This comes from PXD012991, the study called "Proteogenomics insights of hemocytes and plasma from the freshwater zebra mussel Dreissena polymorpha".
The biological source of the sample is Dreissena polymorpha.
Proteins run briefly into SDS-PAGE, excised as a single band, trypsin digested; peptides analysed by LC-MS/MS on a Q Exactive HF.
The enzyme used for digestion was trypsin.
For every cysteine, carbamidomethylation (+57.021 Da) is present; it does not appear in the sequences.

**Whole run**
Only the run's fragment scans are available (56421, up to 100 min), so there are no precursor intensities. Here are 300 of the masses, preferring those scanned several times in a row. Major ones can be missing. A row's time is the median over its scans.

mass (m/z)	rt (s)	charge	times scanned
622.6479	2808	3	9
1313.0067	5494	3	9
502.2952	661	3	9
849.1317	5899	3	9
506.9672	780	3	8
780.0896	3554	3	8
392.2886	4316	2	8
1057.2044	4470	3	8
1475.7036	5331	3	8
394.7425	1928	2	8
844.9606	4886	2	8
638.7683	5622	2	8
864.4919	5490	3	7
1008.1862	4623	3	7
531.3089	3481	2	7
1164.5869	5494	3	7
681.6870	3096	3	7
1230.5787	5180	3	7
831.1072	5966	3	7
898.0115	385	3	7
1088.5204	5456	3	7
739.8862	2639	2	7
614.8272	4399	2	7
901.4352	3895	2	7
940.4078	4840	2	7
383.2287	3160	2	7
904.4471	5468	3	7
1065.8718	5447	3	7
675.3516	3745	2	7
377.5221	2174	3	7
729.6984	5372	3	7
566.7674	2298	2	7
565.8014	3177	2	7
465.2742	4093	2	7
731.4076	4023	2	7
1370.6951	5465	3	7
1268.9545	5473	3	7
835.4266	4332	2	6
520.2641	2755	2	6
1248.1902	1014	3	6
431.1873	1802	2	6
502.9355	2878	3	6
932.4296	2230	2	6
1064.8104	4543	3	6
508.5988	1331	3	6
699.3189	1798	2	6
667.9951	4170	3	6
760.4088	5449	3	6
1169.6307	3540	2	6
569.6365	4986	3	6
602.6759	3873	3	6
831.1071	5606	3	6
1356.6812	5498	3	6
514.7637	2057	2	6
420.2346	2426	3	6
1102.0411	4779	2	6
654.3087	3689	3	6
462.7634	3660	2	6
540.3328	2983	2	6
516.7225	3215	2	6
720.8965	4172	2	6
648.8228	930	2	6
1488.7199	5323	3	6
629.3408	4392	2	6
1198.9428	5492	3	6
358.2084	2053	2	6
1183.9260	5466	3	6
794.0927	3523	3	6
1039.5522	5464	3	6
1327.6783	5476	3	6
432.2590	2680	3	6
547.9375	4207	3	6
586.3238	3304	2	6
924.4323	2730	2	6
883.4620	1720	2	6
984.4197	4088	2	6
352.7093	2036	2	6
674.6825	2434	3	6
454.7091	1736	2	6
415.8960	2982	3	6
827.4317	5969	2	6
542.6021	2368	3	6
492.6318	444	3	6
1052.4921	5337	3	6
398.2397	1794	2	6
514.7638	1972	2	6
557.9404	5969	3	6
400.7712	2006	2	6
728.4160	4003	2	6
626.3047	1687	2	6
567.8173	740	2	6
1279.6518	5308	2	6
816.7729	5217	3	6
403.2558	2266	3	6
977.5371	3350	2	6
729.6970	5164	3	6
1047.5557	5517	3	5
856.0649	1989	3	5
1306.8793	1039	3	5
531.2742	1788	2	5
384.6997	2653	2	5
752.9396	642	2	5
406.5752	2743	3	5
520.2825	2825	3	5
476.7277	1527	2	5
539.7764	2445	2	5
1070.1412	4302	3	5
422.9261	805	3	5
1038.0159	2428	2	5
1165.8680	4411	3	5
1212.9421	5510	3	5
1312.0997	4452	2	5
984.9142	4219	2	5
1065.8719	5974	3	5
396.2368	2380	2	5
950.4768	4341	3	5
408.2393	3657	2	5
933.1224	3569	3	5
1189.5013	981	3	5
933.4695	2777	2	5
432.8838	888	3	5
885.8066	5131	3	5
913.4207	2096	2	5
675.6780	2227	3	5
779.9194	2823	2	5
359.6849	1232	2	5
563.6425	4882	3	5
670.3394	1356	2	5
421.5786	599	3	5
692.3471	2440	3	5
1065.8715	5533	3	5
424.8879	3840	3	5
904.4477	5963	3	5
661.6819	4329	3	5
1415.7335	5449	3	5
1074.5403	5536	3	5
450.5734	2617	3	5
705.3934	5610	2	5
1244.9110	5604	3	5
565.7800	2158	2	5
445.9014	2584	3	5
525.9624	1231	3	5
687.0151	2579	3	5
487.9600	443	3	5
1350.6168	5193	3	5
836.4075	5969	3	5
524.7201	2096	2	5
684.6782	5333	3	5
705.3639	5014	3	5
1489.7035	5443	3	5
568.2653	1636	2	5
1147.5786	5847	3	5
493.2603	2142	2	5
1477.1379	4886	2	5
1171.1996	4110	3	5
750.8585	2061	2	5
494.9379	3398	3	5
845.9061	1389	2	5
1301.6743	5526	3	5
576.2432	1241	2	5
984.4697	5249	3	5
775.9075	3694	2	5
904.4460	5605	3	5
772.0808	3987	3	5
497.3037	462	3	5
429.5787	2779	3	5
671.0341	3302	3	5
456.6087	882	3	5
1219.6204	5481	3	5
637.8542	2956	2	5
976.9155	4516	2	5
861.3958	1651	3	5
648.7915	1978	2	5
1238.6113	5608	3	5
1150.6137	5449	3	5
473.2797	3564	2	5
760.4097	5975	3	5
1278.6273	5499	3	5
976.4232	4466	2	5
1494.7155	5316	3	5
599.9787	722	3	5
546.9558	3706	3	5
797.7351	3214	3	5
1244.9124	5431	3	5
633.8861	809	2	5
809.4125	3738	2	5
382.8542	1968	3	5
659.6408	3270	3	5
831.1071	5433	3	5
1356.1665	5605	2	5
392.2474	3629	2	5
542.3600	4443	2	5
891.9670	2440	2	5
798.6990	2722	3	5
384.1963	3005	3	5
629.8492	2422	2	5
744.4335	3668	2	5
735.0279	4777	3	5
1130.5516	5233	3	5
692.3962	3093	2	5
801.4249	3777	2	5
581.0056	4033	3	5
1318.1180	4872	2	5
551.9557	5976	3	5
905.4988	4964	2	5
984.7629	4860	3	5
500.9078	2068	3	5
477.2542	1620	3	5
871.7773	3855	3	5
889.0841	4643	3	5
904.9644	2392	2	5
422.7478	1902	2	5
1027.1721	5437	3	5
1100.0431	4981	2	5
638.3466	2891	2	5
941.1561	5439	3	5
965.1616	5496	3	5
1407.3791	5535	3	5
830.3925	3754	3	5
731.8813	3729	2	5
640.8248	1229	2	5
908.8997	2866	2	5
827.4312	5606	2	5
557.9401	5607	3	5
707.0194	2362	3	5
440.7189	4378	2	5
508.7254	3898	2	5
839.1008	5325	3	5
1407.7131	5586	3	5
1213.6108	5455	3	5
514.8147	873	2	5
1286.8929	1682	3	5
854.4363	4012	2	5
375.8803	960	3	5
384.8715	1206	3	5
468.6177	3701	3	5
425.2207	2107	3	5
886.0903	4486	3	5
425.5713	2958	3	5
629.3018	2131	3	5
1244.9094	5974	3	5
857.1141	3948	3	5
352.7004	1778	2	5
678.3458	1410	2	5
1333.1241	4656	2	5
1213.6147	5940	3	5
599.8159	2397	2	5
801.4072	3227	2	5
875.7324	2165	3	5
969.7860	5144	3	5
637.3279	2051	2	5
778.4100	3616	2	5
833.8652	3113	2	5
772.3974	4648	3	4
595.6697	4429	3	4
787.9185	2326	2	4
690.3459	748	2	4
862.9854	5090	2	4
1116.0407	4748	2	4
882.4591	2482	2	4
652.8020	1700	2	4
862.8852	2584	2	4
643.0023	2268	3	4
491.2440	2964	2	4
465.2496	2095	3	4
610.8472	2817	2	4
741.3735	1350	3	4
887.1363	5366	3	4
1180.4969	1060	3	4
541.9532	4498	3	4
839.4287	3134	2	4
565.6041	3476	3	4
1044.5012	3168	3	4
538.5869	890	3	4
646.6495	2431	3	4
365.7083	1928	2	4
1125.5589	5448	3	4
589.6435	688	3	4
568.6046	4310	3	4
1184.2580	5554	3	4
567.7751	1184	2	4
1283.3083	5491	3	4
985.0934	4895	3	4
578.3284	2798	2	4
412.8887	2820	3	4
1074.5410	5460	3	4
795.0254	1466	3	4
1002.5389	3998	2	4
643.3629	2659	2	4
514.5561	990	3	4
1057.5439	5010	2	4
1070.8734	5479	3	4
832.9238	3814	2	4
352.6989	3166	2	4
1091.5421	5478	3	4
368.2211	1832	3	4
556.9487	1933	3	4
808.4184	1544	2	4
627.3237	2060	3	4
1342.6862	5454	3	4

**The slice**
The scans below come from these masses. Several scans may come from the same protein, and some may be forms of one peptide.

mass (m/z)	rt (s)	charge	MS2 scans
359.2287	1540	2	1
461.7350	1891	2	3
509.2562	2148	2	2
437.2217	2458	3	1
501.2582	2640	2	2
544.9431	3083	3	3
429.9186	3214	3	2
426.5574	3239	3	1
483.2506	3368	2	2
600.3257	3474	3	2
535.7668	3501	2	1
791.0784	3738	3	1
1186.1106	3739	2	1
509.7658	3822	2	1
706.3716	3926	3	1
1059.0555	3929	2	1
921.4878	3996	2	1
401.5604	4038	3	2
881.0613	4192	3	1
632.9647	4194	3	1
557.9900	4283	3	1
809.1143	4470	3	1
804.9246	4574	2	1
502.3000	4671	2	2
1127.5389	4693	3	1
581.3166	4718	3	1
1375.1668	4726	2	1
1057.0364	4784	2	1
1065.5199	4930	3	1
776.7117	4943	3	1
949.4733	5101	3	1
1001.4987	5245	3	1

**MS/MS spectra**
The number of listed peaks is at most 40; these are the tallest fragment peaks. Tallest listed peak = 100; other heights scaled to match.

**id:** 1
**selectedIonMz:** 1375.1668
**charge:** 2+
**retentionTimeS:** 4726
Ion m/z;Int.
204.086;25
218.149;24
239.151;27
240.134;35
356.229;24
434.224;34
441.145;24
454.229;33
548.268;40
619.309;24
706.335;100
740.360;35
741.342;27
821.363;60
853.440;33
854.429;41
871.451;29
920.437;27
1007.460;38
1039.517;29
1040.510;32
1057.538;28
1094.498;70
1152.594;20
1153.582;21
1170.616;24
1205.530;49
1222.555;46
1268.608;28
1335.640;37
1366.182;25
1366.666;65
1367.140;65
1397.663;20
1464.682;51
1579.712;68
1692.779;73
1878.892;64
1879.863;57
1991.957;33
Assignments:
y(2) +AK: 218.149
y(4) +SE: 434.224
y(5) +N: 548.268
y(6) +A: 619.309
y(7) +S: 706.335
y(8) +D: 821.363
y(9) +V: 920.437
y(10) +S: 1007.460
y(11) +S: 1094.498
y(12) +Q: 1222.555
y(13) +I: 1335.640
y(14) +E: 1464.682
y(15) +D: 1579.712
y(16) +L: 1692.779
y(17) +W: 1878.892
y(18) +L: 1991.957
b(3) +QKV: 356.229
b(8): 871.451
b(9) +W: 1057.538
b(10) +L: 1170.616
y(12)-NH3: 1205.530
b(2)-H2O: 239.151
b(2)-NH3: 240.134
b(4)-NH3: 454.229
b(7)-H2O: 740.360
b(7)-NH3: 741.342
b(8)-H2O: 853.440
b(8)-NH3: 854.429
b(9)-H2O: 1039.517
b(9)-NH3: 1040.510
b(10)-H2O: 1152.594
b(10)-NH3: 1153.582
b(11)-NH3: 1268.608
b(12)-NH3: 1397.663
Best candidate: QKVDSAELWLDEIQSSVDSANSEAK
How sure: very strong

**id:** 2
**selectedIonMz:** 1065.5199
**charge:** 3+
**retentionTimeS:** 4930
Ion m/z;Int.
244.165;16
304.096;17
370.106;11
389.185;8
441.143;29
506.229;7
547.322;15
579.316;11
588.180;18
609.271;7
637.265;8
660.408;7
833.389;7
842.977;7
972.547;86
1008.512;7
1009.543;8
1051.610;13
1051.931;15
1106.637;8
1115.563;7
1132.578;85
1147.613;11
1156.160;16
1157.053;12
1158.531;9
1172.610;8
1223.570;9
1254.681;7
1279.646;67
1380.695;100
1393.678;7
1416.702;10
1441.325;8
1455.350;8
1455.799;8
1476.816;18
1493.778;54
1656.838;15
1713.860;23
Assignments:
y(5): 579.316
y(9): 1008.512
y(14): 1656.838
y(19)++: 1115.563
Best candidate: VNFTEEEISAMRQELDKYGIQMPTFSK with an M+3 precursor
How sure: weak
Alternative assignments: VN(+0.98)FTEEEISAMRQELDKYGIQMPTFSK with an M+2 precursor (very weak)

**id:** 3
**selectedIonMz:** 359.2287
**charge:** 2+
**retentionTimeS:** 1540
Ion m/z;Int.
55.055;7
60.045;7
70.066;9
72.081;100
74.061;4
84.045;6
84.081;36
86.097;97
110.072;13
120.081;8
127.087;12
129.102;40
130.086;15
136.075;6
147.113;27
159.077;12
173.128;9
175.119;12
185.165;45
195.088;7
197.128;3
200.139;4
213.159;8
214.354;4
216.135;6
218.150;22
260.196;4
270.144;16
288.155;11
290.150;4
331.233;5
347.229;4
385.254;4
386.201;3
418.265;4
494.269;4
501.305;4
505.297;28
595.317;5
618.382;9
Assignments:
y(1) +K: 147.113
y(2) +A: 218.150
y(3) +I: 331.233
y(4) +S: 418.265
y(5) +S: 505.297
y(6) +L: 618.382
b(2) +VL: 213.159
y(1)-H2O: 129.102
y(1)-NH3: 130.086
y(2)-H2O: 200.139
a(2): 185.165
int LSS-H2O: 270.144
int LSS: 288.155
imm S: 60.045
imm V: 72.081
imm K-NH3: 84.081
imm L/I: 86.097
Best candidate: VLSSIAK
How sure: strong

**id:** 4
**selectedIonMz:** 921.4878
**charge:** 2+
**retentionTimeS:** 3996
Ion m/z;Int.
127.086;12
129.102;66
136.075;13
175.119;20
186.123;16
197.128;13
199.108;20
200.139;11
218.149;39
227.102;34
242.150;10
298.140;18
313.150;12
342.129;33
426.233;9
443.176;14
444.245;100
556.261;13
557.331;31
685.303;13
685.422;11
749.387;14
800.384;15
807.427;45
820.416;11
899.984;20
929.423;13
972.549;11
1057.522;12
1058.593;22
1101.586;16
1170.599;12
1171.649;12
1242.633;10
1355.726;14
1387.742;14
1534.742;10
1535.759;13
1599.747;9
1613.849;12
Assignments: none made
Best candidate: no peptide assigned

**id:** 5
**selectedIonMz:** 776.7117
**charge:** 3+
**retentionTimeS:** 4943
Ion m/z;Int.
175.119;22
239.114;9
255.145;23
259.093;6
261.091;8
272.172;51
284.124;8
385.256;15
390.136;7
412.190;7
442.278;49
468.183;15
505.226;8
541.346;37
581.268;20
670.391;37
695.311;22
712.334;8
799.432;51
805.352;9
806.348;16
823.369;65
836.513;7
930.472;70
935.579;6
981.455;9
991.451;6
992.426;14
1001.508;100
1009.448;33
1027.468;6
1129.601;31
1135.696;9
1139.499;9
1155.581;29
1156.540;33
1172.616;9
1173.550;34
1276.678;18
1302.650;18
Assignments:
y(1) +R: 175.119
y(2) +P: 272.172
y(3) +L: 385.256
y(4) +G: 442.278
y(5) +V: 541.346
y(6) +E: 670.391
y(7) +E: 799.432
y(8) +M: 930.472
y(9) +A: 1001.508
y(10) +K(+43.01): 1172.616
b(2) +HT: 239.114
b(4) +DN: 468.183
b(5) +L: 581.268
b(6) +N: 695.311
b(7) +Q: 823.369
b(7)++: 412.190
b(8) +W: 1009.448
b(8)++: 505.226
y(2)-NH3: 255.145
y(10)-NH3: 1155.581
y(11)-NH3: 1302.650
b(7)-H2O: 805.352
b(7)-NH3: 806.348
b(8)-NH3: 992.426
b(9)-NH3: 1139.499
a(8): 981.455
int EE: 259.093
int ME: 261.091
int MEE: 390.136
Best candidate: HTDNLNQWFK(+43.01)AMEEVGLPR
How sure: strong

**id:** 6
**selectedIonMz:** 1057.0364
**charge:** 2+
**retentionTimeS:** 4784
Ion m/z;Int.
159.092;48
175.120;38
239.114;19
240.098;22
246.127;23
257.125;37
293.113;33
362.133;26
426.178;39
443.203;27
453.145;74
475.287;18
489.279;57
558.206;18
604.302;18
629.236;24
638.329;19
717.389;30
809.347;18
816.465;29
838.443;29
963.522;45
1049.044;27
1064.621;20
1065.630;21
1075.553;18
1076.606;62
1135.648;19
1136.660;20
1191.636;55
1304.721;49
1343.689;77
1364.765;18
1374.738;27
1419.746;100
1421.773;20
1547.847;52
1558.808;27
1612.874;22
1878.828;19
Assignments:
y(1) +R: 175.120
y(4) +NSI: 489.279
y(5) +D: 604.302
y(6) +L: 717.389
y(7) +V: 816.465
y(8) +F: 963.522
y(9) +L: 1076.606
y(10) +D: 1191.636
y(11) +L: 1304.721
y(12) +D: 1419.746
y(13) +K: 1547.847
b(2) +YE: 293.113
b(3) +C: 453.145
b(6) +LKD: 809.347
Best candidate: YECLKDLDLFVLDNSIR
How sure: very strong

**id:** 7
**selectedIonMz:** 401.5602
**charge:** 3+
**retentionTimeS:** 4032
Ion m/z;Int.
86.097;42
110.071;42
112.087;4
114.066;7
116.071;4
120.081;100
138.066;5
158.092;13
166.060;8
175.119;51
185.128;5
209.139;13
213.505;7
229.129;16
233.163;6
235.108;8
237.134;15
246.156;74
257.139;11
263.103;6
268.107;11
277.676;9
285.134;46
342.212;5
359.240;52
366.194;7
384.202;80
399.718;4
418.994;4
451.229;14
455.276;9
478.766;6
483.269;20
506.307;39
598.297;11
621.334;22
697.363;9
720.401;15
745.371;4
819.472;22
Assignments:
y(1) +R: 175.119
y(2) +A: 246.156
y(3) +L: 359.240
y(4) +F: 506.307
y(5) +D: 621.334
y(6) +V: 720.401
y(7) +V: 819.472
y(8)++ +H: 478.766
b(3) +VFH: 384.202
b(4) +V: 483.269
b(6) +VD: 697.363
y(1)-NH3: 158.092
y(3)-NH3: 342.212
b(3)-H2O: 366.194
a(4): 455.276
int LA: 185.128
int HV-CO: 209.139
int DF-CO: 235.108
int HV: 237.134
int FH-CO: 257.139
int DF: 263.103
int FH: 285.134
int HVVD: 451.229
imm L/I: 86.097
imm H: 110.071
imm R-NH3: 112.087
imm F: 120.081
Best candidate: VFHVVDFLAR
How sure: very strong

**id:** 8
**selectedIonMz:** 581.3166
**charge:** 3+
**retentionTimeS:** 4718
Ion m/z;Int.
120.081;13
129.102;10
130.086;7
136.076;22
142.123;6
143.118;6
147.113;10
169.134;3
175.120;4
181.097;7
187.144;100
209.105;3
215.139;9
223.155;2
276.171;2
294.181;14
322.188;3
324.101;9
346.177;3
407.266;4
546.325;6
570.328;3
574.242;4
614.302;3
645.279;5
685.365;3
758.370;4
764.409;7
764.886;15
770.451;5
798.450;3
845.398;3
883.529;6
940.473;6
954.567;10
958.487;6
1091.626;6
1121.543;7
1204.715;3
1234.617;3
Assignments:
y(1) +K: 147.113
y(2) +F: 294.181
y(3) +L: 407.266
y(4) +Y: 570.328
y(6) +SL: 770.451
y(7) +L: 883.529
y(8) +A: 954.567
y(9) +H: 1091.626
y(10) +L: 1204.715
y(12)++ +YC: 764.409
b(2) +TI: 215.139
y(1)-H2O: 129.102
y(1)-NH3: 130.086
y(2)-H2O: 276.171
a(2): 187.144
int HA: 209.105
int LHA: 322.188
int YC: 324.101
int YCLH: 574.242
imm F: 120.081
imm Y: 136.076
Best candidate: TIYCLHALSLYLFK
How sure: very strong

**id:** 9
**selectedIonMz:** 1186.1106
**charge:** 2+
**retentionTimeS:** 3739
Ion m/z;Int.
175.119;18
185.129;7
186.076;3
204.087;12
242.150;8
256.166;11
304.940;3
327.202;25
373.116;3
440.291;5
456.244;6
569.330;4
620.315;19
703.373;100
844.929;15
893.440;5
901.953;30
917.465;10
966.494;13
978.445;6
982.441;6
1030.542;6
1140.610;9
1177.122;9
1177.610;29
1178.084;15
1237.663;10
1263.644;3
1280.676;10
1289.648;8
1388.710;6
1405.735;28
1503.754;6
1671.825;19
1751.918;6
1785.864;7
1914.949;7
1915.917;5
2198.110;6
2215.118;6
Assignments:
y(1) +R: 175.119
y(5): 620.315
y(12): 1405.735
y(12)++: 703.373
y(15)++ +PAD: 844.929
y(16)++ +N: 901.953
b(2) +AI: 185.129
b(3) +A: 256.166
b(4) +A: 327.202
b(5) +I: 440.291
b(6) +E: 569.330
b(10): 966.494
b(17): 1751.918
y(8)-NH3: 917.465
y(9)-NH3: 1030.542
y(11)-NH3: 1289.648
y(12)-NH3: 1388.710
y(13)-NH3: 1503.754
y(15)-NH3: 1671.825
y(16)-NH3: 1785.864
y(16)-NH3++: 893.440
prec-H2O++: 1177.122
prec-NH3++: 1177.610
Best candidate: AIAAIENPADVCVISARPYGQR
How sure: strong

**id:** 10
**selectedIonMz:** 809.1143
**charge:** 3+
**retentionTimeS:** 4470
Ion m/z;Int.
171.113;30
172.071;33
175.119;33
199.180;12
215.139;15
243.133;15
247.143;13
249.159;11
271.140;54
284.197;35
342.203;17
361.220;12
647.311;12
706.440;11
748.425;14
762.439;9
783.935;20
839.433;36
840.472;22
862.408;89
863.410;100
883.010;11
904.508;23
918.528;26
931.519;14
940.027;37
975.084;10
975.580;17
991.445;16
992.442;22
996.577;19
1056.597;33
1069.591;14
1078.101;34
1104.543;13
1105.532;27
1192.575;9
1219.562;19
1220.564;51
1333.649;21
Assignments:
y(1) +R: 175.119
y(12)++: 748.425
y(13)++ +A: 783.935
y(14)++ +L: 840.472
y(15)++ +Q: 904.508
y(16)++ +A: 940.027
y(17)++ +L: 996.577
y(18)++ +Y: 1078.101
b(2) +NG: 172.071
b(3) +V: 271.140
y(16)-NH3++: 931.519
y(18)-NH3++: 1069.591
Best candidate: NGVYLAQLAHFMAPTRVPLK(+43.01)R
How sure: very weak

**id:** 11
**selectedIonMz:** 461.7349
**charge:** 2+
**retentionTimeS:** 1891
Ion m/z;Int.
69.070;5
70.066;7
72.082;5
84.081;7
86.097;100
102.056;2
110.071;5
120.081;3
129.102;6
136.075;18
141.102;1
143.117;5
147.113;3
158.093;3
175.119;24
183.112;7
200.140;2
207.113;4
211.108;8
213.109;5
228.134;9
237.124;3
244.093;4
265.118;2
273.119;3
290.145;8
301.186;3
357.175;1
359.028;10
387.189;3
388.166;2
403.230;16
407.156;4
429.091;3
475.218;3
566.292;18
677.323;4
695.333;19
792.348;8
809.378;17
Assignments:
y(1) +R: 175.119
y(2) +D: 290.145
y(3) +I: 403.230
y(4) +Y: 566.292
y(5) +E: 695.333
y(6) +N: 809.378
b(2) +IN: 228.134
b(3) +E: 357.175
y(1)-NH3: 158.093
y(2)-NH3: 273.119
y(5)-H2O: 677.323
y(6)-NH3: 792.348
b(2)-NH3: 211.108
a(2): 200.140
int NE: 244.093
int NEY: 407.156
imm L/I: 86.097
imm E: 102.056
imm Y: 136.075
Best candidate: INEYIDR
How sure: very strong

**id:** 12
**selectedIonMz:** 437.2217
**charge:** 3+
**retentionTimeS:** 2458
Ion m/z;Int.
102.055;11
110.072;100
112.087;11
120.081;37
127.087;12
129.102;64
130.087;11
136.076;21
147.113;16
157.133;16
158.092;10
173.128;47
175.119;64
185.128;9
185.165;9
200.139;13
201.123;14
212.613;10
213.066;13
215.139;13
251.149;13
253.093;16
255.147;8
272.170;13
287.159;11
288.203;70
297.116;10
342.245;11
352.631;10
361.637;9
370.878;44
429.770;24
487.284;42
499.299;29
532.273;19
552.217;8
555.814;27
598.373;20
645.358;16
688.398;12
Assignments:
y(1) +R: 175.119
y(2) +L: 288.203
y(4) +ED: 532.273
y(5) +L: 645.358
b(4): 552.217
y(1)-NH3: 158.092
imm E: 102.055
imm R-NH3: 112.087
Best candidate: M(+15.99)KEM(+15.99)ILEDLR
How sure: very strong

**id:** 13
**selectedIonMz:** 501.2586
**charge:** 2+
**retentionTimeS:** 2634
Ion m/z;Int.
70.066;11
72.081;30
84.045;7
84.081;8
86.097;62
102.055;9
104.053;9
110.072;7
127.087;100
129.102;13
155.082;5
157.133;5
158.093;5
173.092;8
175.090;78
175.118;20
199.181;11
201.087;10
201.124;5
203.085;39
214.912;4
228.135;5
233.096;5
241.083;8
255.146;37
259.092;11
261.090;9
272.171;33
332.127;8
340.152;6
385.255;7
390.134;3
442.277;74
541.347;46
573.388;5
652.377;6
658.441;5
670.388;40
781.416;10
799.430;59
Relative to scan 5, the neutral mass is about 1326.61 Da lighter. Recurring here: that scan's y(1), y(2), y(3), y(4), y(5), y(6) and y(7).
Assignments:
y(1) +R: 175.118
y(2) +P: 272.171
y(3) +L: 385.255
y(4) +G: 442.277
y(5) +V: 541.347
y(6) +E: 670.388
y(7) +E: 799.430
b(2) +AM: 203.085
b(3) +E: 332.127
y(1)-NH3: 158.093
y(2)-NH3: 255.146
y(6)-H2O: 652.377
y(7)-H2O: 781.416
a(2): 175.090
int ME-CO: 233.096
int EE-H2O: 241.083
int EE: 259.092
int ME: 261.090
int MEE: 390.134
imm P: 70.066
imm V: 72.081
imm E-H2O: 84.045
imm L/I: 86.097
imm E: 102.055
imm M: 104.053
Best candidate: AMEEVGLPR
How sure: very strong

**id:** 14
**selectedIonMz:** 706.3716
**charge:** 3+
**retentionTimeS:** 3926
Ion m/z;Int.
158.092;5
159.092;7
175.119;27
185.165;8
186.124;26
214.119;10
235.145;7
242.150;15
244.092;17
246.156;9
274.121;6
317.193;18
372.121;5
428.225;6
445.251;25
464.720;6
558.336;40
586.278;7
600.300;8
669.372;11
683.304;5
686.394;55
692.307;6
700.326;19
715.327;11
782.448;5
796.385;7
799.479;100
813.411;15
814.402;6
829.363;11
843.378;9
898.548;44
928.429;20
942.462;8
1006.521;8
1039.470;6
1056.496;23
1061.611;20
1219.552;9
Assignments:
y(1) +R: 175.119
y(2) +A: 246.156
y(3) +A: 317.193
y(4) +Q: 445.251
y(5) +L: 558.336
y(6) +Q: 686.394
y(7) +I: 799.479
y(8) +V: 898.548
y(9) +Y: 1061.611
b(2) +NV: 214.119
b(5) +KDE: 586.278
b(6) +N: 700.326
b(7) +I: 813.411
b(8) +D: 928.429
b(8)++: 464.720
b(9) +Q: 1056.496
b(10) +Y: 1219.552
y(1)-NH3: 158.092
y(4)-NH3: 428.225
y(6)-NH3: 669.372
y(7)-NH3: 782.448
b(6)-NH3: 683.304
b(7)-NH3: 796.385
b(9)-NH3: 1039.470
a(2): 186.124
int IQ: 242.150
int EN: 244.092
Best candidate: NVKDENIDQYVIQLQAAR
How sure: very strong

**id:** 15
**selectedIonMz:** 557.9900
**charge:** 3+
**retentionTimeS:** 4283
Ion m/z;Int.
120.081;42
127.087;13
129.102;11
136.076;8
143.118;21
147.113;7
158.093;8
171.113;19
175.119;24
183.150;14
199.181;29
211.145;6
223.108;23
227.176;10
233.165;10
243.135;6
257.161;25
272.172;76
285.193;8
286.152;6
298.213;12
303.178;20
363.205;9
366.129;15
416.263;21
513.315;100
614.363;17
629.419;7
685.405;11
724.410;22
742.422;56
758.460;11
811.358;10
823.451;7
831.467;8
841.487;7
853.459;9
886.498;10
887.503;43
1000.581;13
Assignments:
y(1) +R: 175.119
y(3) +AG: 303.178
y(4) +I: 416.263
y(5) +P: 513.315
y(5)++: 257.161
y(6) +T: 614.363
y(7) +A: 685.405
y(8) +G: 742.422
y(9) +V: 841.487
b(2) +AV: 171.113
b(8): 831.467
y(1)-NH3: 158.093
y(3)-NH3: 286.152
y(8)-H2O: 724.410
y(8)-NH3++: 363.205
a(2): 143.118
int PI-CO: 183.150
int PI: 211.145
int LK(+43.01): 285.193
imm F: 120.081
Best candidate: AVLK(+43.01)FASAVGATPIAGR
How sure: strong

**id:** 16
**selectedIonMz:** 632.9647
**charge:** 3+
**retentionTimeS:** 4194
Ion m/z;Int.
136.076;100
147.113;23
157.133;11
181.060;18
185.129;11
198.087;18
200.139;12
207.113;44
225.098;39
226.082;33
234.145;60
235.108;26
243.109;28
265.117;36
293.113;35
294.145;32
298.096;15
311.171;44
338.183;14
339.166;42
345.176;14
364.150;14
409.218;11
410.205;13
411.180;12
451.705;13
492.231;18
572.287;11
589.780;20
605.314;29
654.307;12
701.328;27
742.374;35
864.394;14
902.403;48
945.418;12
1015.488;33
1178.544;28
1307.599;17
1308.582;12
Assignments:
y(1) +K: 147.113
y(2) +S: 234.145
y(4) +EE: 492.231
y(5) +L: 605.314
y(6) +H: 742.374
y(7) +C: 902.403
y(7)++: 451.705
y(8) +L: 1015.488
y(9) +Y: 1178.544
y(9)++: 589.780
y(10) +E: 1307.599
y(10)++: 654.307
b(2) +QN: 243.109
y(3)-H2O: 345.176
b(2)-H2O: 225.098
b(2)-NH3: 226.082
b(3)-H2O: 338.183
b(3)-NH3: 339.166
b(4)-H2O: 409.218
b(4)-NH3: 410.205
b(5)-H2O: 572.287
b(6)-H2O: 701.328
b(7)-H2O: 864.394
int IA-CO: 157.133
int IA: 185.129
int AY-CO: 207.113
int AY: 235.108
int YE-CO: 265.117
int YE: 293.113
int CH: 298.096
int AYE: 364.150
int LCH: 411.180
imm Y: 136.076
Best candidate: QNIAYEYLCHLEESK
How sure: very strong

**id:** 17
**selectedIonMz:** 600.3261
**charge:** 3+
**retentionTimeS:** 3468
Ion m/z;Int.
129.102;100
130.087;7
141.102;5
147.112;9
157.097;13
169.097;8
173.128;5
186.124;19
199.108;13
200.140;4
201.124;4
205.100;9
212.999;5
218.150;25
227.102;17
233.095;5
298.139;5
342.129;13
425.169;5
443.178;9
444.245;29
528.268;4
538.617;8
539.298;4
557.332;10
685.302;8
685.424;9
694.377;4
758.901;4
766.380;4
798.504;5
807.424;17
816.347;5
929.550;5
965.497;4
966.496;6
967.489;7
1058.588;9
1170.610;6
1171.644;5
Assignments:
y(1) +K: 147.112
y(2) +A: 218.150
y(4) +PE: 444.245
y(5) +L: 557.332
y(6) +K: 685.424
y(7) +L: 798.504
y(8) +M: 929.550
y(9) +E: 1058.588
y(12)++ +DTL: 694.377
y(13)++ +E: 758.901
y(14)++ +P: 807.424
y(14)+++: 538.617
b(2) +GK: 186.124
y(1)-H2O: 129.102
y(1)-NH3: 130.087
y(2)-H2O: 200.140
y(2)-NH3: 201.124
b(2)-NH3: 169.097
int PEA: 298.139
int PED: 342.129
int PEDT: 443.178
int PEDTLE: 685.302
Best candidate: GKPEDTLEMLKLPEAK
How sure: very strong

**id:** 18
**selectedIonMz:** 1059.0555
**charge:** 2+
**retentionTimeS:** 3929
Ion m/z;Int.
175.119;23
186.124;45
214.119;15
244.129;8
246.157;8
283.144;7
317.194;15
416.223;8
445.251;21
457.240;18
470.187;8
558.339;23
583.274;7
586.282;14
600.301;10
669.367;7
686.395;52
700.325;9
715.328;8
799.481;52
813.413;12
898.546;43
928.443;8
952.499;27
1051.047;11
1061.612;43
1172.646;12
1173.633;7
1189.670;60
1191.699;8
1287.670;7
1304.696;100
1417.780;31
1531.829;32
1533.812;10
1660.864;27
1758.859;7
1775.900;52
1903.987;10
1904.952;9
Same neutral mass as scan 14, at another charge and at about the same time. Recurring here: scan 14's y(2), y(3), y(4), y(5), y(6), y(7), y(8) and y(9).
Assignments:
y(1) +R: 175.119
y(2) +A: 246.157
y(3) +A: 317.194
y(4) +Q: 445.251
y(5) +L: 558.339
y(6) +Q: 686.395
y(7) +I: 799.481
y(8) +V: 898.546
y(9) +Y: 1061.612
y(10) +Q: 1189.670
y(11) +D: 1304.696
y(12) +I: 1417.780
y(13) +N: 1531.829
y(14) +E: 1660.864
y(15) +D: 1775.900
y(16) +K: 1903.987
y(16)++: 952.499
b(2) +NV: 214.119
b(4) +KD: 457.240
b(5) +E: 586.282
b(6) +N: 700.325
b(7) +I: 813.413
b(8) +D: 928.443
y(6)-NH3: 669.367
y(10)-NH3: 1172.646
y(11)-NH3: 1287.670
y(15)-NH3: 1758.859
a(2): 186.124
int KD: 244.129
Best candidate: NVKDENIDQYVIQLQAAR
How sure: very strong

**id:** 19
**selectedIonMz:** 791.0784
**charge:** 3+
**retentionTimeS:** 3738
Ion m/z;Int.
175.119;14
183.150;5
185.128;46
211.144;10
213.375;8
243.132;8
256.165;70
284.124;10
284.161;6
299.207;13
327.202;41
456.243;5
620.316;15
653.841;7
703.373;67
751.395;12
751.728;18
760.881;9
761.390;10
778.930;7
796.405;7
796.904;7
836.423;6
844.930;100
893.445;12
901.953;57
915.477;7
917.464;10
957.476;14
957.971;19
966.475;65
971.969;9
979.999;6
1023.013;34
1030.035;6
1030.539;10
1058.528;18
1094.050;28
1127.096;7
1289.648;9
The same neutral mass as scan 9, at another charge and at about the same time. The peaks in common include that scan's b(2), b(3), b(4), y(1), y(5), y(12)++, y(15)++ and y(16)++.
Assignments:
y(1) +R: 175.119
y(5): 620.316
y(11)++: 653.841
y(12)++ +V: 703.373
y(13)++ +D: 760.881
y(14)++ +A: 796.405
y(15)++ +P: 844.930
y(16)++ +N: 901.953
y(18)++ +IE: 1023.013
y(19)++ +A: 1058.528
y(20)++ +A: 1094.050
b(2) +AI: 185.128
b(3) +A: 256.165
b(4) +A: 327.202
y(8)-NH3: 917.464
y(9)-NH3: 1030.539
y(11)-NH3: 1289.648
y(15)-NH3++: 836.423
y(16)-NH3++: 893.445
y(17)-H2O++: 957.476
a(4): 299.207
int IE: 243.132
int PAD: 284.124
y(13)++ iso1: 761.390
y(14)++ iso1: 796.904
y(17)-H2O++ iso1: 957.971
Best candidate: AIAAIENPADVCVISARPYGQR
How sure: very strong

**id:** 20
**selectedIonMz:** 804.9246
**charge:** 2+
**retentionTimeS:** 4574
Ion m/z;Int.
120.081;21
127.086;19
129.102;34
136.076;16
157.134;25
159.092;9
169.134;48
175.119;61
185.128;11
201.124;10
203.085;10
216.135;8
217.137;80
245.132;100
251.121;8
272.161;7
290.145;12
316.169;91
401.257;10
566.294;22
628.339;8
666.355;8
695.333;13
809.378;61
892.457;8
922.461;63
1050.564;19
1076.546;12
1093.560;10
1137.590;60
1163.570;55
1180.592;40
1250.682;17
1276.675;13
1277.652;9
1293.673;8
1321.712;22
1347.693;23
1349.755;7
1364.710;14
Relative to scan 11, this peptide measures about 686.38 Da heavier. The peaks in common include scan 11's y(1), y(2), y(4), y(5) and y(6).
Assignments:
y(1) +R: 175.119
y(2) +D: 290.145
y(4) +YI: 566.294
y(5) +E: 695.333
y(6) +N: 809.378
y(7) +I: 922.461
y(8) +K(+43.01): 1093.560
y(9) +S: 1180.592
y(10) +I: 1293.673
y(11) +A: 1364.710
b(2) +IM: 245.132
b(3) +A: 316.169
y(8)-NH3: 1076.546
y(9)-NH3: 1163.570
y(11)-NH3: 1347.693
a(2): 217.137
int AI-CO: 157.134
int AI: 185.128
int IS: 201.124
int MA: 203.085
int AIS: 272.161
imm Y: 136.076
Best candidate: IMAISK(+43.01)INEYIDR
How sure: strong

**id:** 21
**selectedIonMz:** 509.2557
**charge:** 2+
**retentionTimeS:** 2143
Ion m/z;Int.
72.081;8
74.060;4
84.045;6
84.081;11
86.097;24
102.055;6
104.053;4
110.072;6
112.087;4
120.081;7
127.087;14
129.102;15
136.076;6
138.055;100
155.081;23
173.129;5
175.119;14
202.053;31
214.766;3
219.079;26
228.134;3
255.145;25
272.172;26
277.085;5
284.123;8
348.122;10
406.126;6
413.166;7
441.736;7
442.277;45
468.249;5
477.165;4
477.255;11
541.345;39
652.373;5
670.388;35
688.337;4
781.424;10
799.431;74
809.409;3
Against scan 13, this peptide measures about 15.99 Da heavier. The peaks in common include scan 13's y(1), y(2), y(4), y(5), y(6) and y(7). Moved by the same mass: that scan's b(2) to 219.079, b(3) to 348.122.
Assignments:
y(1) +R: 175.119
y(2) +P: 272.172
y(4) +GL: 442.277
y(5) +V: 541.345
y(6) +E: 670.388
y(7) +E: 799.431
b(2) +AM(+15.99): 219.079
b(3) +E: 348.122
b(4) +E: 477.165
y(2)-NH3: 255.145
y(6)-H2O: 652.373
y(7)-H2O: 781.424
b(2)-CH4SO: 155.081
b(3)-CH4SO: 284.123
b(4)-CH4SO: 413.166
prec-CH4SO++: 477.255
int M(+15.99)E: 277.085
int M(+15.99)EE: 406.126
imm V: 72.081
imm E-H2O: 84.045
imm L/I: 86.097
imm E: 102.055
imm M: 104.053
imm R-NH3: 112.087
Best candidate: AM(+15.99)EEVGLPR
How sure: very strong

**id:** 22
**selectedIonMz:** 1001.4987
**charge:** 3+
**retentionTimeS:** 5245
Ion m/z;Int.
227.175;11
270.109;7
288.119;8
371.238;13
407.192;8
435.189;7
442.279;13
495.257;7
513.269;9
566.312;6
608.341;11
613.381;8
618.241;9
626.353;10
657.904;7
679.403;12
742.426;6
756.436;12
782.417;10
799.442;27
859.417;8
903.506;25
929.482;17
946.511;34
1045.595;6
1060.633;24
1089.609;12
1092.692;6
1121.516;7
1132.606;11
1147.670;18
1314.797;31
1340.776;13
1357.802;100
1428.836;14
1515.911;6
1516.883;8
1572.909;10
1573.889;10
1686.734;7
Assignments:
y(3) +PVR: 371.238
y(4) +A: 442.279
y(5) +K(+43.01): 613.381
y(6) +E: 742.426
y(7) +G: 799.442
y(8) +F: 946.511
y(9) +V: 1045.595
y(10) +S: 1132.606
b(3) +ATD: 288.119
b(4) +F: 435.189
b(14): 1686.734
y(7)-NH3: 782.417
y(8)-NH3: 929.482
b(3)-H2O: 270.109
a(4): 407.192
int PEEFD: 618.241
Best candidate: ATDFMFDLKPEEFDLASVFGEK(+43.01)APVR
How sure: weak

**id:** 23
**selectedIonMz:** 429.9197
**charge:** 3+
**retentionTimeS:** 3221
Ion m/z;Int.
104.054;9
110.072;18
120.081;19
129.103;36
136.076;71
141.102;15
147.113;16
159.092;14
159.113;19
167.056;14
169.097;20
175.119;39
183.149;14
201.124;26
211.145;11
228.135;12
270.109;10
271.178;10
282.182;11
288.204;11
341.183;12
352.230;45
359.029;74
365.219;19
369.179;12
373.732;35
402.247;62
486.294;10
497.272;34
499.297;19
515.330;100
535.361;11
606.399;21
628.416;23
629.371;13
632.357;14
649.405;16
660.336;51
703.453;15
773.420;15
Assignments:
y(1) +R: 175.119
y(2) +L: 288.204
y(3) +N: 402.247
y(4) +I: 515.330
y(5) +I: 628.416
b(3) +KPD: 341.183
b(5) +GV: 497.272
b(6) +Y: 660.336
b(7) +I: 773.420
y(2)-NH3: 271.178
int IN: 228.135
int PDG: 270.109
int PDGV: 369.179
imm Y: 136.076
Best candidate: KPDGVYIINLR
How sure: very strong

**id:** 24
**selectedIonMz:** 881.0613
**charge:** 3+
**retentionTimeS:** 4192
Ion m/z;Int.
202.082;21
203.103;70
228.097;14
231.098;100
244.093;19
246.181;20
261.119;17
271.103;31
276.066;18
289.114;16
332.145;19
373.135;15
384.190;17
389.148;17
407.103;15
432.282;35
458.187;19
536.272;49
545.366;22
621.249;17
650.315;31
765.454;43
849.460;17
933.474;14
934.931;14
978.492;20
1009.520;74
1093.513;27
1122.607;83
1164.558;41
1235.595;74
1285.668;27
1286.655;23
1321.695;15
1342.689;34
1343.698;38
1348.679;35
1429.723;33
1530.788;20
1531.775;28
Assignments:
y(4): 536.272
y(5) +N: 650.315
y(8) +EAK: 978.492
y(9) +D: 1093.513
y(10) +A: 1164.558
y(11) +A: 1235.595
y(12) +I: 1348.679
b(3) +SGG: 202.082
b(4) +S: 289.114
b(4)-H2O: 271.103
b(5)-H2O: 384.190
a(4): 261.119
int NEE: 373.135
int CDI: 389.148
int MCD: 407.103
Best candidate: SGGSLNEEMCDIIAADEAKNPYEK
How sure: strong

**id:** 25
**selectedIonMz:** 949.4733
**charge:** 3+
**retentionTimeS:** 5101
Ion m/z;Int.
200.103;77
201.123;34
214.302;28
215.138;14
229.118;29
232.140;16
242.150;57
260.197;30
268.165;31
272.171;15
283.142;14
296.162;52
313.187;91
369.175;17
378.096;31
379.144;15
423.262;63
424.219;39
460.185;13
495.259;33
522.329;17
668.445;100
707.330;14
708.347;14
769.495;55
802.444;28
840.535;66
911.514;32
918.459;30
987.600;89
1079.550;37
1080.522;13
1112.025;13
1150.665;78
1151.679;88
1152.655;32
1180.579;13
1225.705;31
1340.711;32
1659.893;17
Assignments:
y(2) +LK: 260.197
y(3) +Y: 423.262
y(4) +V: 522.329
y(7) +EFL: 911.514
y(9) +WK: 1225.705
y(10) +D: 1340.711
y(13) +GYV: 1659.893
b(2) +QA: 200.103
b(3) +L: 313.187
b(3)-NH3: 296.162
b(4)-NH3: 424.219
b(5)-NH3: 495.259
int DM(+15.99)D: 378.096
Best candidate: QALQAIDM(+15.99)DANGYVDWKEFLVYLK
How sure: strong

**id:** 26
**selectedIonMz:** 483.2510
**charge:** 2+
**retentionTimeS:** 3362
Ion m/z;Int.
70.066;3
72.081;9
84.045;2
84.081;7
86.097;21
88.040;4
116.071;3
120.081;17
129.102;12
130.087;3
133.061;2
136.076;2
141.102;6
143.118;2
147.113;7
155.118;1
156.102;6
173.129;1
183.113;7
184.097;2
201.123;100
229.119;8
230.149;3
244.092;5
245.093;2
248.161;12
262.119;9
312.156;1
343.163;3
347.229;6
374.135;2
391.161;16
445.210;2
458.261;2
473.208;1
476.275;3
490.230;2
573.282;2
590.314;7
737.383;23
Assignments:
y(1) +K: 147.113
y(2) +T: 248.161
y(3) +V: 347.229
y(4) +E: 476.275
y(5) +N: 590.314
y(6) +F: 737.383
b(2) +DI: 229.119
b(4) +FN: 490.230
y(1)-H2O: 129.102
y(1)-NH3: 130.087
y(2)-H2O: 230.149
y(4)-H2O: 458.261
b(4)-NH3: 473.208
a(1): 88.040
a(2): 201.123
int NE: 244.092
int FN: 262.119
int NEV: 343.163
int FNE: 391.161
imm V: 72.081
imm E-H2O: 84.045
imm K-NH3: 84.081
imm L/I: 86.097
imm F: 120.081
Best candidate: DIFNEVTK
How sure: very strong

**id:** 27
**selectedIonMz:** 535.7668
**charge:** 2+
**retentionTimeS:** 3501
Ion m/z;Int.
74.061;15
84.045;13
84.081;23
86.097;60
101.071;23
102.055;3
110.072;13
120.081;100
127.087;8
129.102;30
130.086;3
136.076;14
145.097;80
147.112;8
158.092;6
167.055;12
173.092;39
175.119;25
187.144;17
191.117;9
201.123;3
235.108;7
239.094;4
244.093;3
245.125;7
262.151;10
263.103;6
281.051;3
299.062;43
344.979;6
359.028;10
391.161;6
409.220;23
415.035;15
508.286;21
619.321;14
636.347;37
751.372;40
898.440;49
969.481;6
Assignments:
y(1) +R: 175.119
y(2) +S: 262.151
y(3) +F: 409.220
y(4) +V: 508.286
y(5) +Q: 636.347
y(6) +D: 751.372
y(7) +F: 898.440
y(8) +A: 969.481
b(2) +TA: 173.092
y(1)-NH3: 158.092
y(2)-NH3: 245.125
y(5)-NH3: 619.321
a(1): 74.061
a(2): 145.097
int FS: 235.108
int DQ: 244.093
int FD: 263.103
int FDQ: 391.161
imm Q-NH3: 84.045
imm Q: 101.071
imm F: 120.081
Best candidate: TAFDQVFSR
How sure: very strong

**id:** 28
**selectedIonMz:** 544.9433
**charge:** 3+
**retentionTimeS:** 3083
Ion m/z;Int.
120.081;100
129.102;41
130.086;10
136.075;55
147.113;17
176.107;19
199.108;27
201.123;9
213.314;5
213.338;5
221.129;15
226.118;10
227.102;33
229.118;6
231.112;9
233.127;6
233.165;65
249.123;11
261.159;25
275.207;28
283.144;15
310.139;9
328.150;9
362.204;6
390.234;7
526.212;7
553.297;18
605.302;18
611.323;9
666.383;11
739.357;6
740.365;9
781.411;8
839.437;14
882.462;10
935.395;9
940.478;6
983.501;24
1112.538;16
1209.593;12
Assignments:
y(1) +K: 147.113
y(2) +K: 275.207
y(3) +D: 390.234
y(4) +Y: 553.297
y(5) +I: 666.383
y(6) +D: 781.411
y(7) +T: 882.462
y(8) +T: 983.501
y(9) +E: 1112.538
y(10) +P: 1209.593
y(10)++: 605.302
b(2) +IF: 261.159
y(1)-H2O: 129.102
y(1)-NH3: 130.086
a(2): 233.165
int PE-CO: 199.108
int DI-CO: 201.123
int PE: 227.102
int DI: 229.118
int PET-H2O: 310.139
int PET: 328.150
imm F: 120.081
imm Y: 136.075
Best candidate: IFYPETTDIYDKK
How sure: very strong

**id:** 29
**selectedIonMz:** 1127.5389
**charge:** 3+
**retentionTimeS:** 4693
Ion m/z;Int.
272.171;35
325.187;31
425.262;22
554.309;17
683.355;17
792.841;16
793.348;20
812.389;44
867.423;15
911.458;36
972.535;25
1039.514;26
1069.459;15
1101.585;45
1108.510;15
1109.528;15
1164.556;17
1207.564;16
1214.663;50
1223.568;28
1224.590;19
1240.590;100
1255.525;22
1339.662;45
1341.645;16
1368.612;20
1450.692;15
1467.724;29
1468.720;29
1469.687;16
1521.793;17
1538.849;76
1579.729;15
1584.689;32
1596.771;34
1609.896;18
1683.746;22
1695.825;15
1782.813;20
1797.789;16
Assignments:
y(3) +HLR: 425.262
y(4) +E: 554.309
y(5) +E: 683.355
y(6) +E: 812.389
y(7) +V: 911.458
y(8) +Q: 1039.514
y(10) +NS: 1240.590
y(11) +V: 1339.662
y(12) +Q: 1467.724
y(13) +E: 1596.771
y(14) +V: 1695.825
b(9): 1069.459
b(11) +AD: 1255.525
b(12) +I: 1368.612
b(14) +TD: 1584.689
b(14)++: 792.841
b(15) +V: 1683.746
b(16) +V: 1782.813
y(9)-NH3: 1109.528
y(10)-NH3: 1223.568
y(12)-NH3: 1450.692
y(13)-NH3: 1579.729
b(14)++ iso1: 793.348
y(12) iso1: 1468.720
Best candidate: GEECELLTHADITDVVEQVNSQVEEEHLR with an M+2 precursor
How sure: very strong

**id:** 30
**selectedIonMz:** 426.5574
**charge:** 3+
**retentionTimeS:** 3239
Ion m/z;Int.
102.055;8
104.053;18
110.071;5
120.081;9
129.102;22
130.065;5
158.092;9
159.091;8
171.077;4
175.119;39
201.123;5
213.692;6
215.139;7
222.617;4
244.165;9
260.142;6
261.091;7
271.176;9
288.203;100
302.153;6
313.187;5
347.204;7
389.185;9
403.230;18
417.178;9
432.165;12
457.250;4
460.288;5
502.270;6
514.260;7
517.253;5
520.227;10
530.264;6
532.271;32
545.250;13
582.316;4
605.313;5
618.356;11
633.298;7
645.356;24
Compared with scan 12, the neutral mass is about 31.99 Da lighter. Recurring here: that scan's y(1), y(2), y(4) and y(5). Shifted by that mass: scan 12's b(4) to 520.227.
Assignments:
y(1) +R: 175.119
y(2) +L: 288.203
y(3) +D: 403.230
y(4) +E: 532.271
y(5) +L: 645.356
b(2) +MK: 260.142
b(3) +E: 389.185
b(4) +M: 520.227
y(1)-NH3: 158.092
y(2)-NH3: 271.176
y(4)-H2O: 514.260
int EM: 261.091
int KEMI: 502.270
imm E: 102.055
imm M: 104.053
Best candidate: MKEMILEDLR
How sure: very strong

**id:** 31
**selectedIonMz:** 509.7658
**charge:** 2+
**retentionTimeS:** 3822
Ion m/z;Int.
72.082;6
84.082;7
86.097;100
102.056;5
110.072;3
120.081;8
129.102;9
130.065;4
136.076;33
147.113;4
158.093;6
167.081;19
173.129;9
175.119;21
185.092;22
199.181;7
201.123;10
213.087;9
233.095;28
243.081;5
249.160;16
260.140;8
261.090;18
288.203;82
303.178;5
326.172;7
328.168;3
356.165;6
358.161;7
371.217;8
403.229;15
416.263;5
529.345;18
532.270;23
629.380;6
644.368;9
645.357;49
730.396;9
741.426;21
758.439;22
Relative to scan 30, this peptide measures about 259.13 Da lighter. Shared peaks include that scan's y(1), y(2), y(3), y(4) and y(5). Moved by the same mass: scan 30's b(4) to 261.090 (b(2) here).
Assignments:
y(1) +R: 175.119
y(2) +L: 288.203
y(3) +D: 403.229
y(4) +E: 532.270
y(5) +L: 645.357
y(6) +I: 758.439
b(2) +EM: 261.090
y(1)-NH3: 158.093
b(2)-H2O: 243.081
b(3)-H2O: 356.165
a(1): 102.056
a(2): 233.095
int LED: 358.161
imm L/I: 86.097
Best candidate: EMILEDLR
How sure: very strong

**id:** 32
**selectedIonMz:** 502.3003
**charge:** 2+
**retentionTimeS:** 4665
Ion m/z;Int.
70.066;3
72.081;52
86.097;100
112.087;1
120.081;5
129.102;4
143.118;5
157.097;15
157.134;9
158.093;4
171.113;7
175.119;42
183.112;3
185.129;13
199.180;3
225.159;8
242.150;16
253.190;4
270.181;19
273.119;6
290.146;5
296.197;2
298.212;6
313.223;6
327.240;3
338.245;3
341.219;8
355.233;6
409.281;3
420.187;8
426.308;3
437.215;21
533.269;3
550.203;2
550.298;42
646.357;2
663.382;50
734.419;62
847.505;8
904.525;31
Assignments:
y(1) +R: 175.119
y(2) +D: 290.146
y(3) +F: 437.215
y(4) +L: 550.298
y(5) +L: 663.382
y(6) +A: 734.419
y(7) +L: 847.505
y(8) +G: 904.525
b(2) +VG: 157.097
b(3) +L: 270.181
b(4) +A: 341.219
y(1)-NH3: 158.093
y(2)-NH3: 273.119
y(3)-NH3: 420.187
y(4)-NH3: 533.269
y(5)-NH3: 646.357
a(2): 129.102
a(4): 313.223
int GL-CO: 143.118
int LA-CO: 157.134
int GL: 171.113
int LA: 185.129
int GLA: 242.150
int LAL: 298.212
int GLAL: 355.233
imm V: 72.081
imm L/I: 86.097
imm R-NH3: 112.087
imm F: 120.081
Best candidate: VGLALLFDR
How sure: very strong

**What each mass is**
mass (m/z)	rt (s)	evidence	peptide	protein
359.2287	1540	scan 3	VLSSIAK	Ras GTPase-activating-like protein IQGAP1 (A0A9D4K591)
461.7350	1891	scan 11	INEYIDR	Ras GTPase-activating-like protein IQGAP1 (A0A9D4K591)
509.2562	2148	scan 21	AM(+15.99)EEVGLPR	Ras GTPase-activating-like protein IQGAP1 (A0A9D4K591)
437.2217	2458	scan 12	M(+15.99)KEM(+15.99)ILEDLR	EF-hand domain-containing protein (A0A9D4M6Z6)
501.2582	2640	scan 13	AMEEVGLPR	Ras GTPase-activating-like protein IQGAP1 (A0A9D4K591)
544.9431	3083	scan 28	IFYPETTDIYDKK	Ras GTPase-activating-like protein IQGAP1 (A0A9D4K591)
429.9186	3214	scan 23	KPDGVYIINLR	Small ribosomal subunit protein uS2 (A0A9D4REK5)
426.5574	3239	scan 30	MKEMILEDLR	EF-hand domain-containing protein (A0A9D4M6Z6)
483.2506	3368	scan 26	DIFNEVTK	EF-hand domain-containing protein (A0A9D4M6Z6)
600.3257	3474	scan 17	GKPEDTLEMLKLPEAK	Ras GTPase-activating-like protein IQGAP1 (A0A9D4K591)
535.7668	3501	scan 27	TAFDQVFSR	Uncharacterized protein (A0A9D4GLP5)
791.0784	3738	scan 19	AIAAIENPADVCVISARPYGQR	Small ribosomal subunit protein uS2 (A0A9D4REK5)
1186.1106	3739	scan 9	AIAAIENPADVCVISARPYGQR	Small ribosomal subunit protein uS2 (A0A9D4REK5)
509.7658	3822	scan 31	EMILEDLR	EF-hand domain-containing protein (A0A9D4M6Z6)
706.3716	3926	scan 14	NVKDENIDQYVIQLQAAR	Ras GTPase-activating-like protein IQGAP1 (A0A9D4K591)
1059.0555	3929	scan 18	NVKDENIDQYVIQLQAAR	Ras GTPase-activating-like protein IQGAP1 (A0A9D4K591)
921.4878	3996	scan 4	unassigned	-
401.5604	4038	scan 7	VFHVVDFLAR	EF-hand domain-containing protein (A0A9D4M6Z6)
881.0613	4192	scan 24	SGGSLNEEMCDIIAADEAKNPYEK	EF-hand domain-containing protein (A0A9D4M6Z6)
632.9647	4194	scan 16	QNIAYEYLCHLEESK	Ras GTPase-activating-like protein IQGAP1 (A0A9D4K591)
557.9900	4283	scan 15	AVLK(+43.01)FASAVGATPIAGR	Small ribosomal subunit protein uS2 (A0A9D4REK5)
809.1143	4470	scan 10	NGVYLAQLAHFMAPTRVPLK(+43.01)R (only a guess)	Ras GTPase-activating-like protein IQGAP1 (A0A9D4K591), if the peptide is right
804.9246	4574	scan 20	IMAISK(+43.01)INEYIDR	Ras GTPase-activating-like protein IQGAP1 (A0A9D4K591)
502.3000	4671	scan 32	VGLALLFDR	EF-hand domain-containing protein (A0A9D4M6Z6)
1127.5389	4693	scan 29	GEECELLTHADITDVVEQVNSQVEEEHLR with an M+2 precursor	Ras GTPase-activating-like protein IQGAP1 (A0A9D4K591)
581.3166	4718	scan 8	TIYCLHALSLYLFK	Ras GTPase-activating-like protein IQGAP1 (A0A9D4K591)
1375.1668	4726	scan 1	QKVDSAELWLDEIQSSVDSANSEAK	Ras GTPase-activating-like protein IQGAP1 (A0A9D4K591)
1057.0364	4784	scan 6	YECLKDLDLFVLDNSIR	EF-hand domain-containing protein (A0A9D4M6Z6)
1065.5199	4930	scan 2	VNFTEEEISAMRQELDKYGIQMPTFSK with an M+3 precursor (only a guess)	Ras GTPase-activating-like protein IQGAP1 (A0A9D4K591), if the peptide is right
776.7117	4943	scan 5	HTDNLNQWFK(+43.01)AMEEVGLPR	Ras GTPase-activating-like protein IQGAP1 (A0A9D4K591)
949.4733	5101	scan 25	QALQAIDM(+15.99)DANGYVDWKEFLVYLK	EF-hand domain-containing protein (A0A9D4M6Z6)
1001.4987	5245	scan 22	ATDFMFDLKPEEFDLASVFGEK(+43.01)APVR (only a guess)	EF-hand domain-containing protein (A0A9D4M6Z6), if the peptide is right

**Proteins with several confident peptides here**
- Scans 1, 3, 5, 8, 11, 13, 14, 16, 17, 18, 20, 21, 28 and 29: 12 peptides of Ras GTPase-activating-like protein IQGAP1 (DPMN_106592, A0A9D4K591). These scans cover residues 155-169, 230-261, 266-279, 458-475, 578-584, 632-689 and 716-740 of its 1609 residues. Scans 2 and 10 may belong here too.
- Scans 6, 7, 12, 24, 25, 26, 30, 31 and 32: 8 peptides of EF-hand domain-containing protein (DPMN_034142, A0A9D4M6Z6). These scans cover residues 24-40, 57-64, 194-203, 394-403, 414-446 and 495-518 of its 558 residues. Scan 22 may belong here too.
- Scans 9, 15, 19 and 23: 3 peptides of Small ribosomal subunit protein uS2 (DPMN_026449, A0A9D4REK5). These scans cover residues 42-52 and 64-102 of its 305 residues.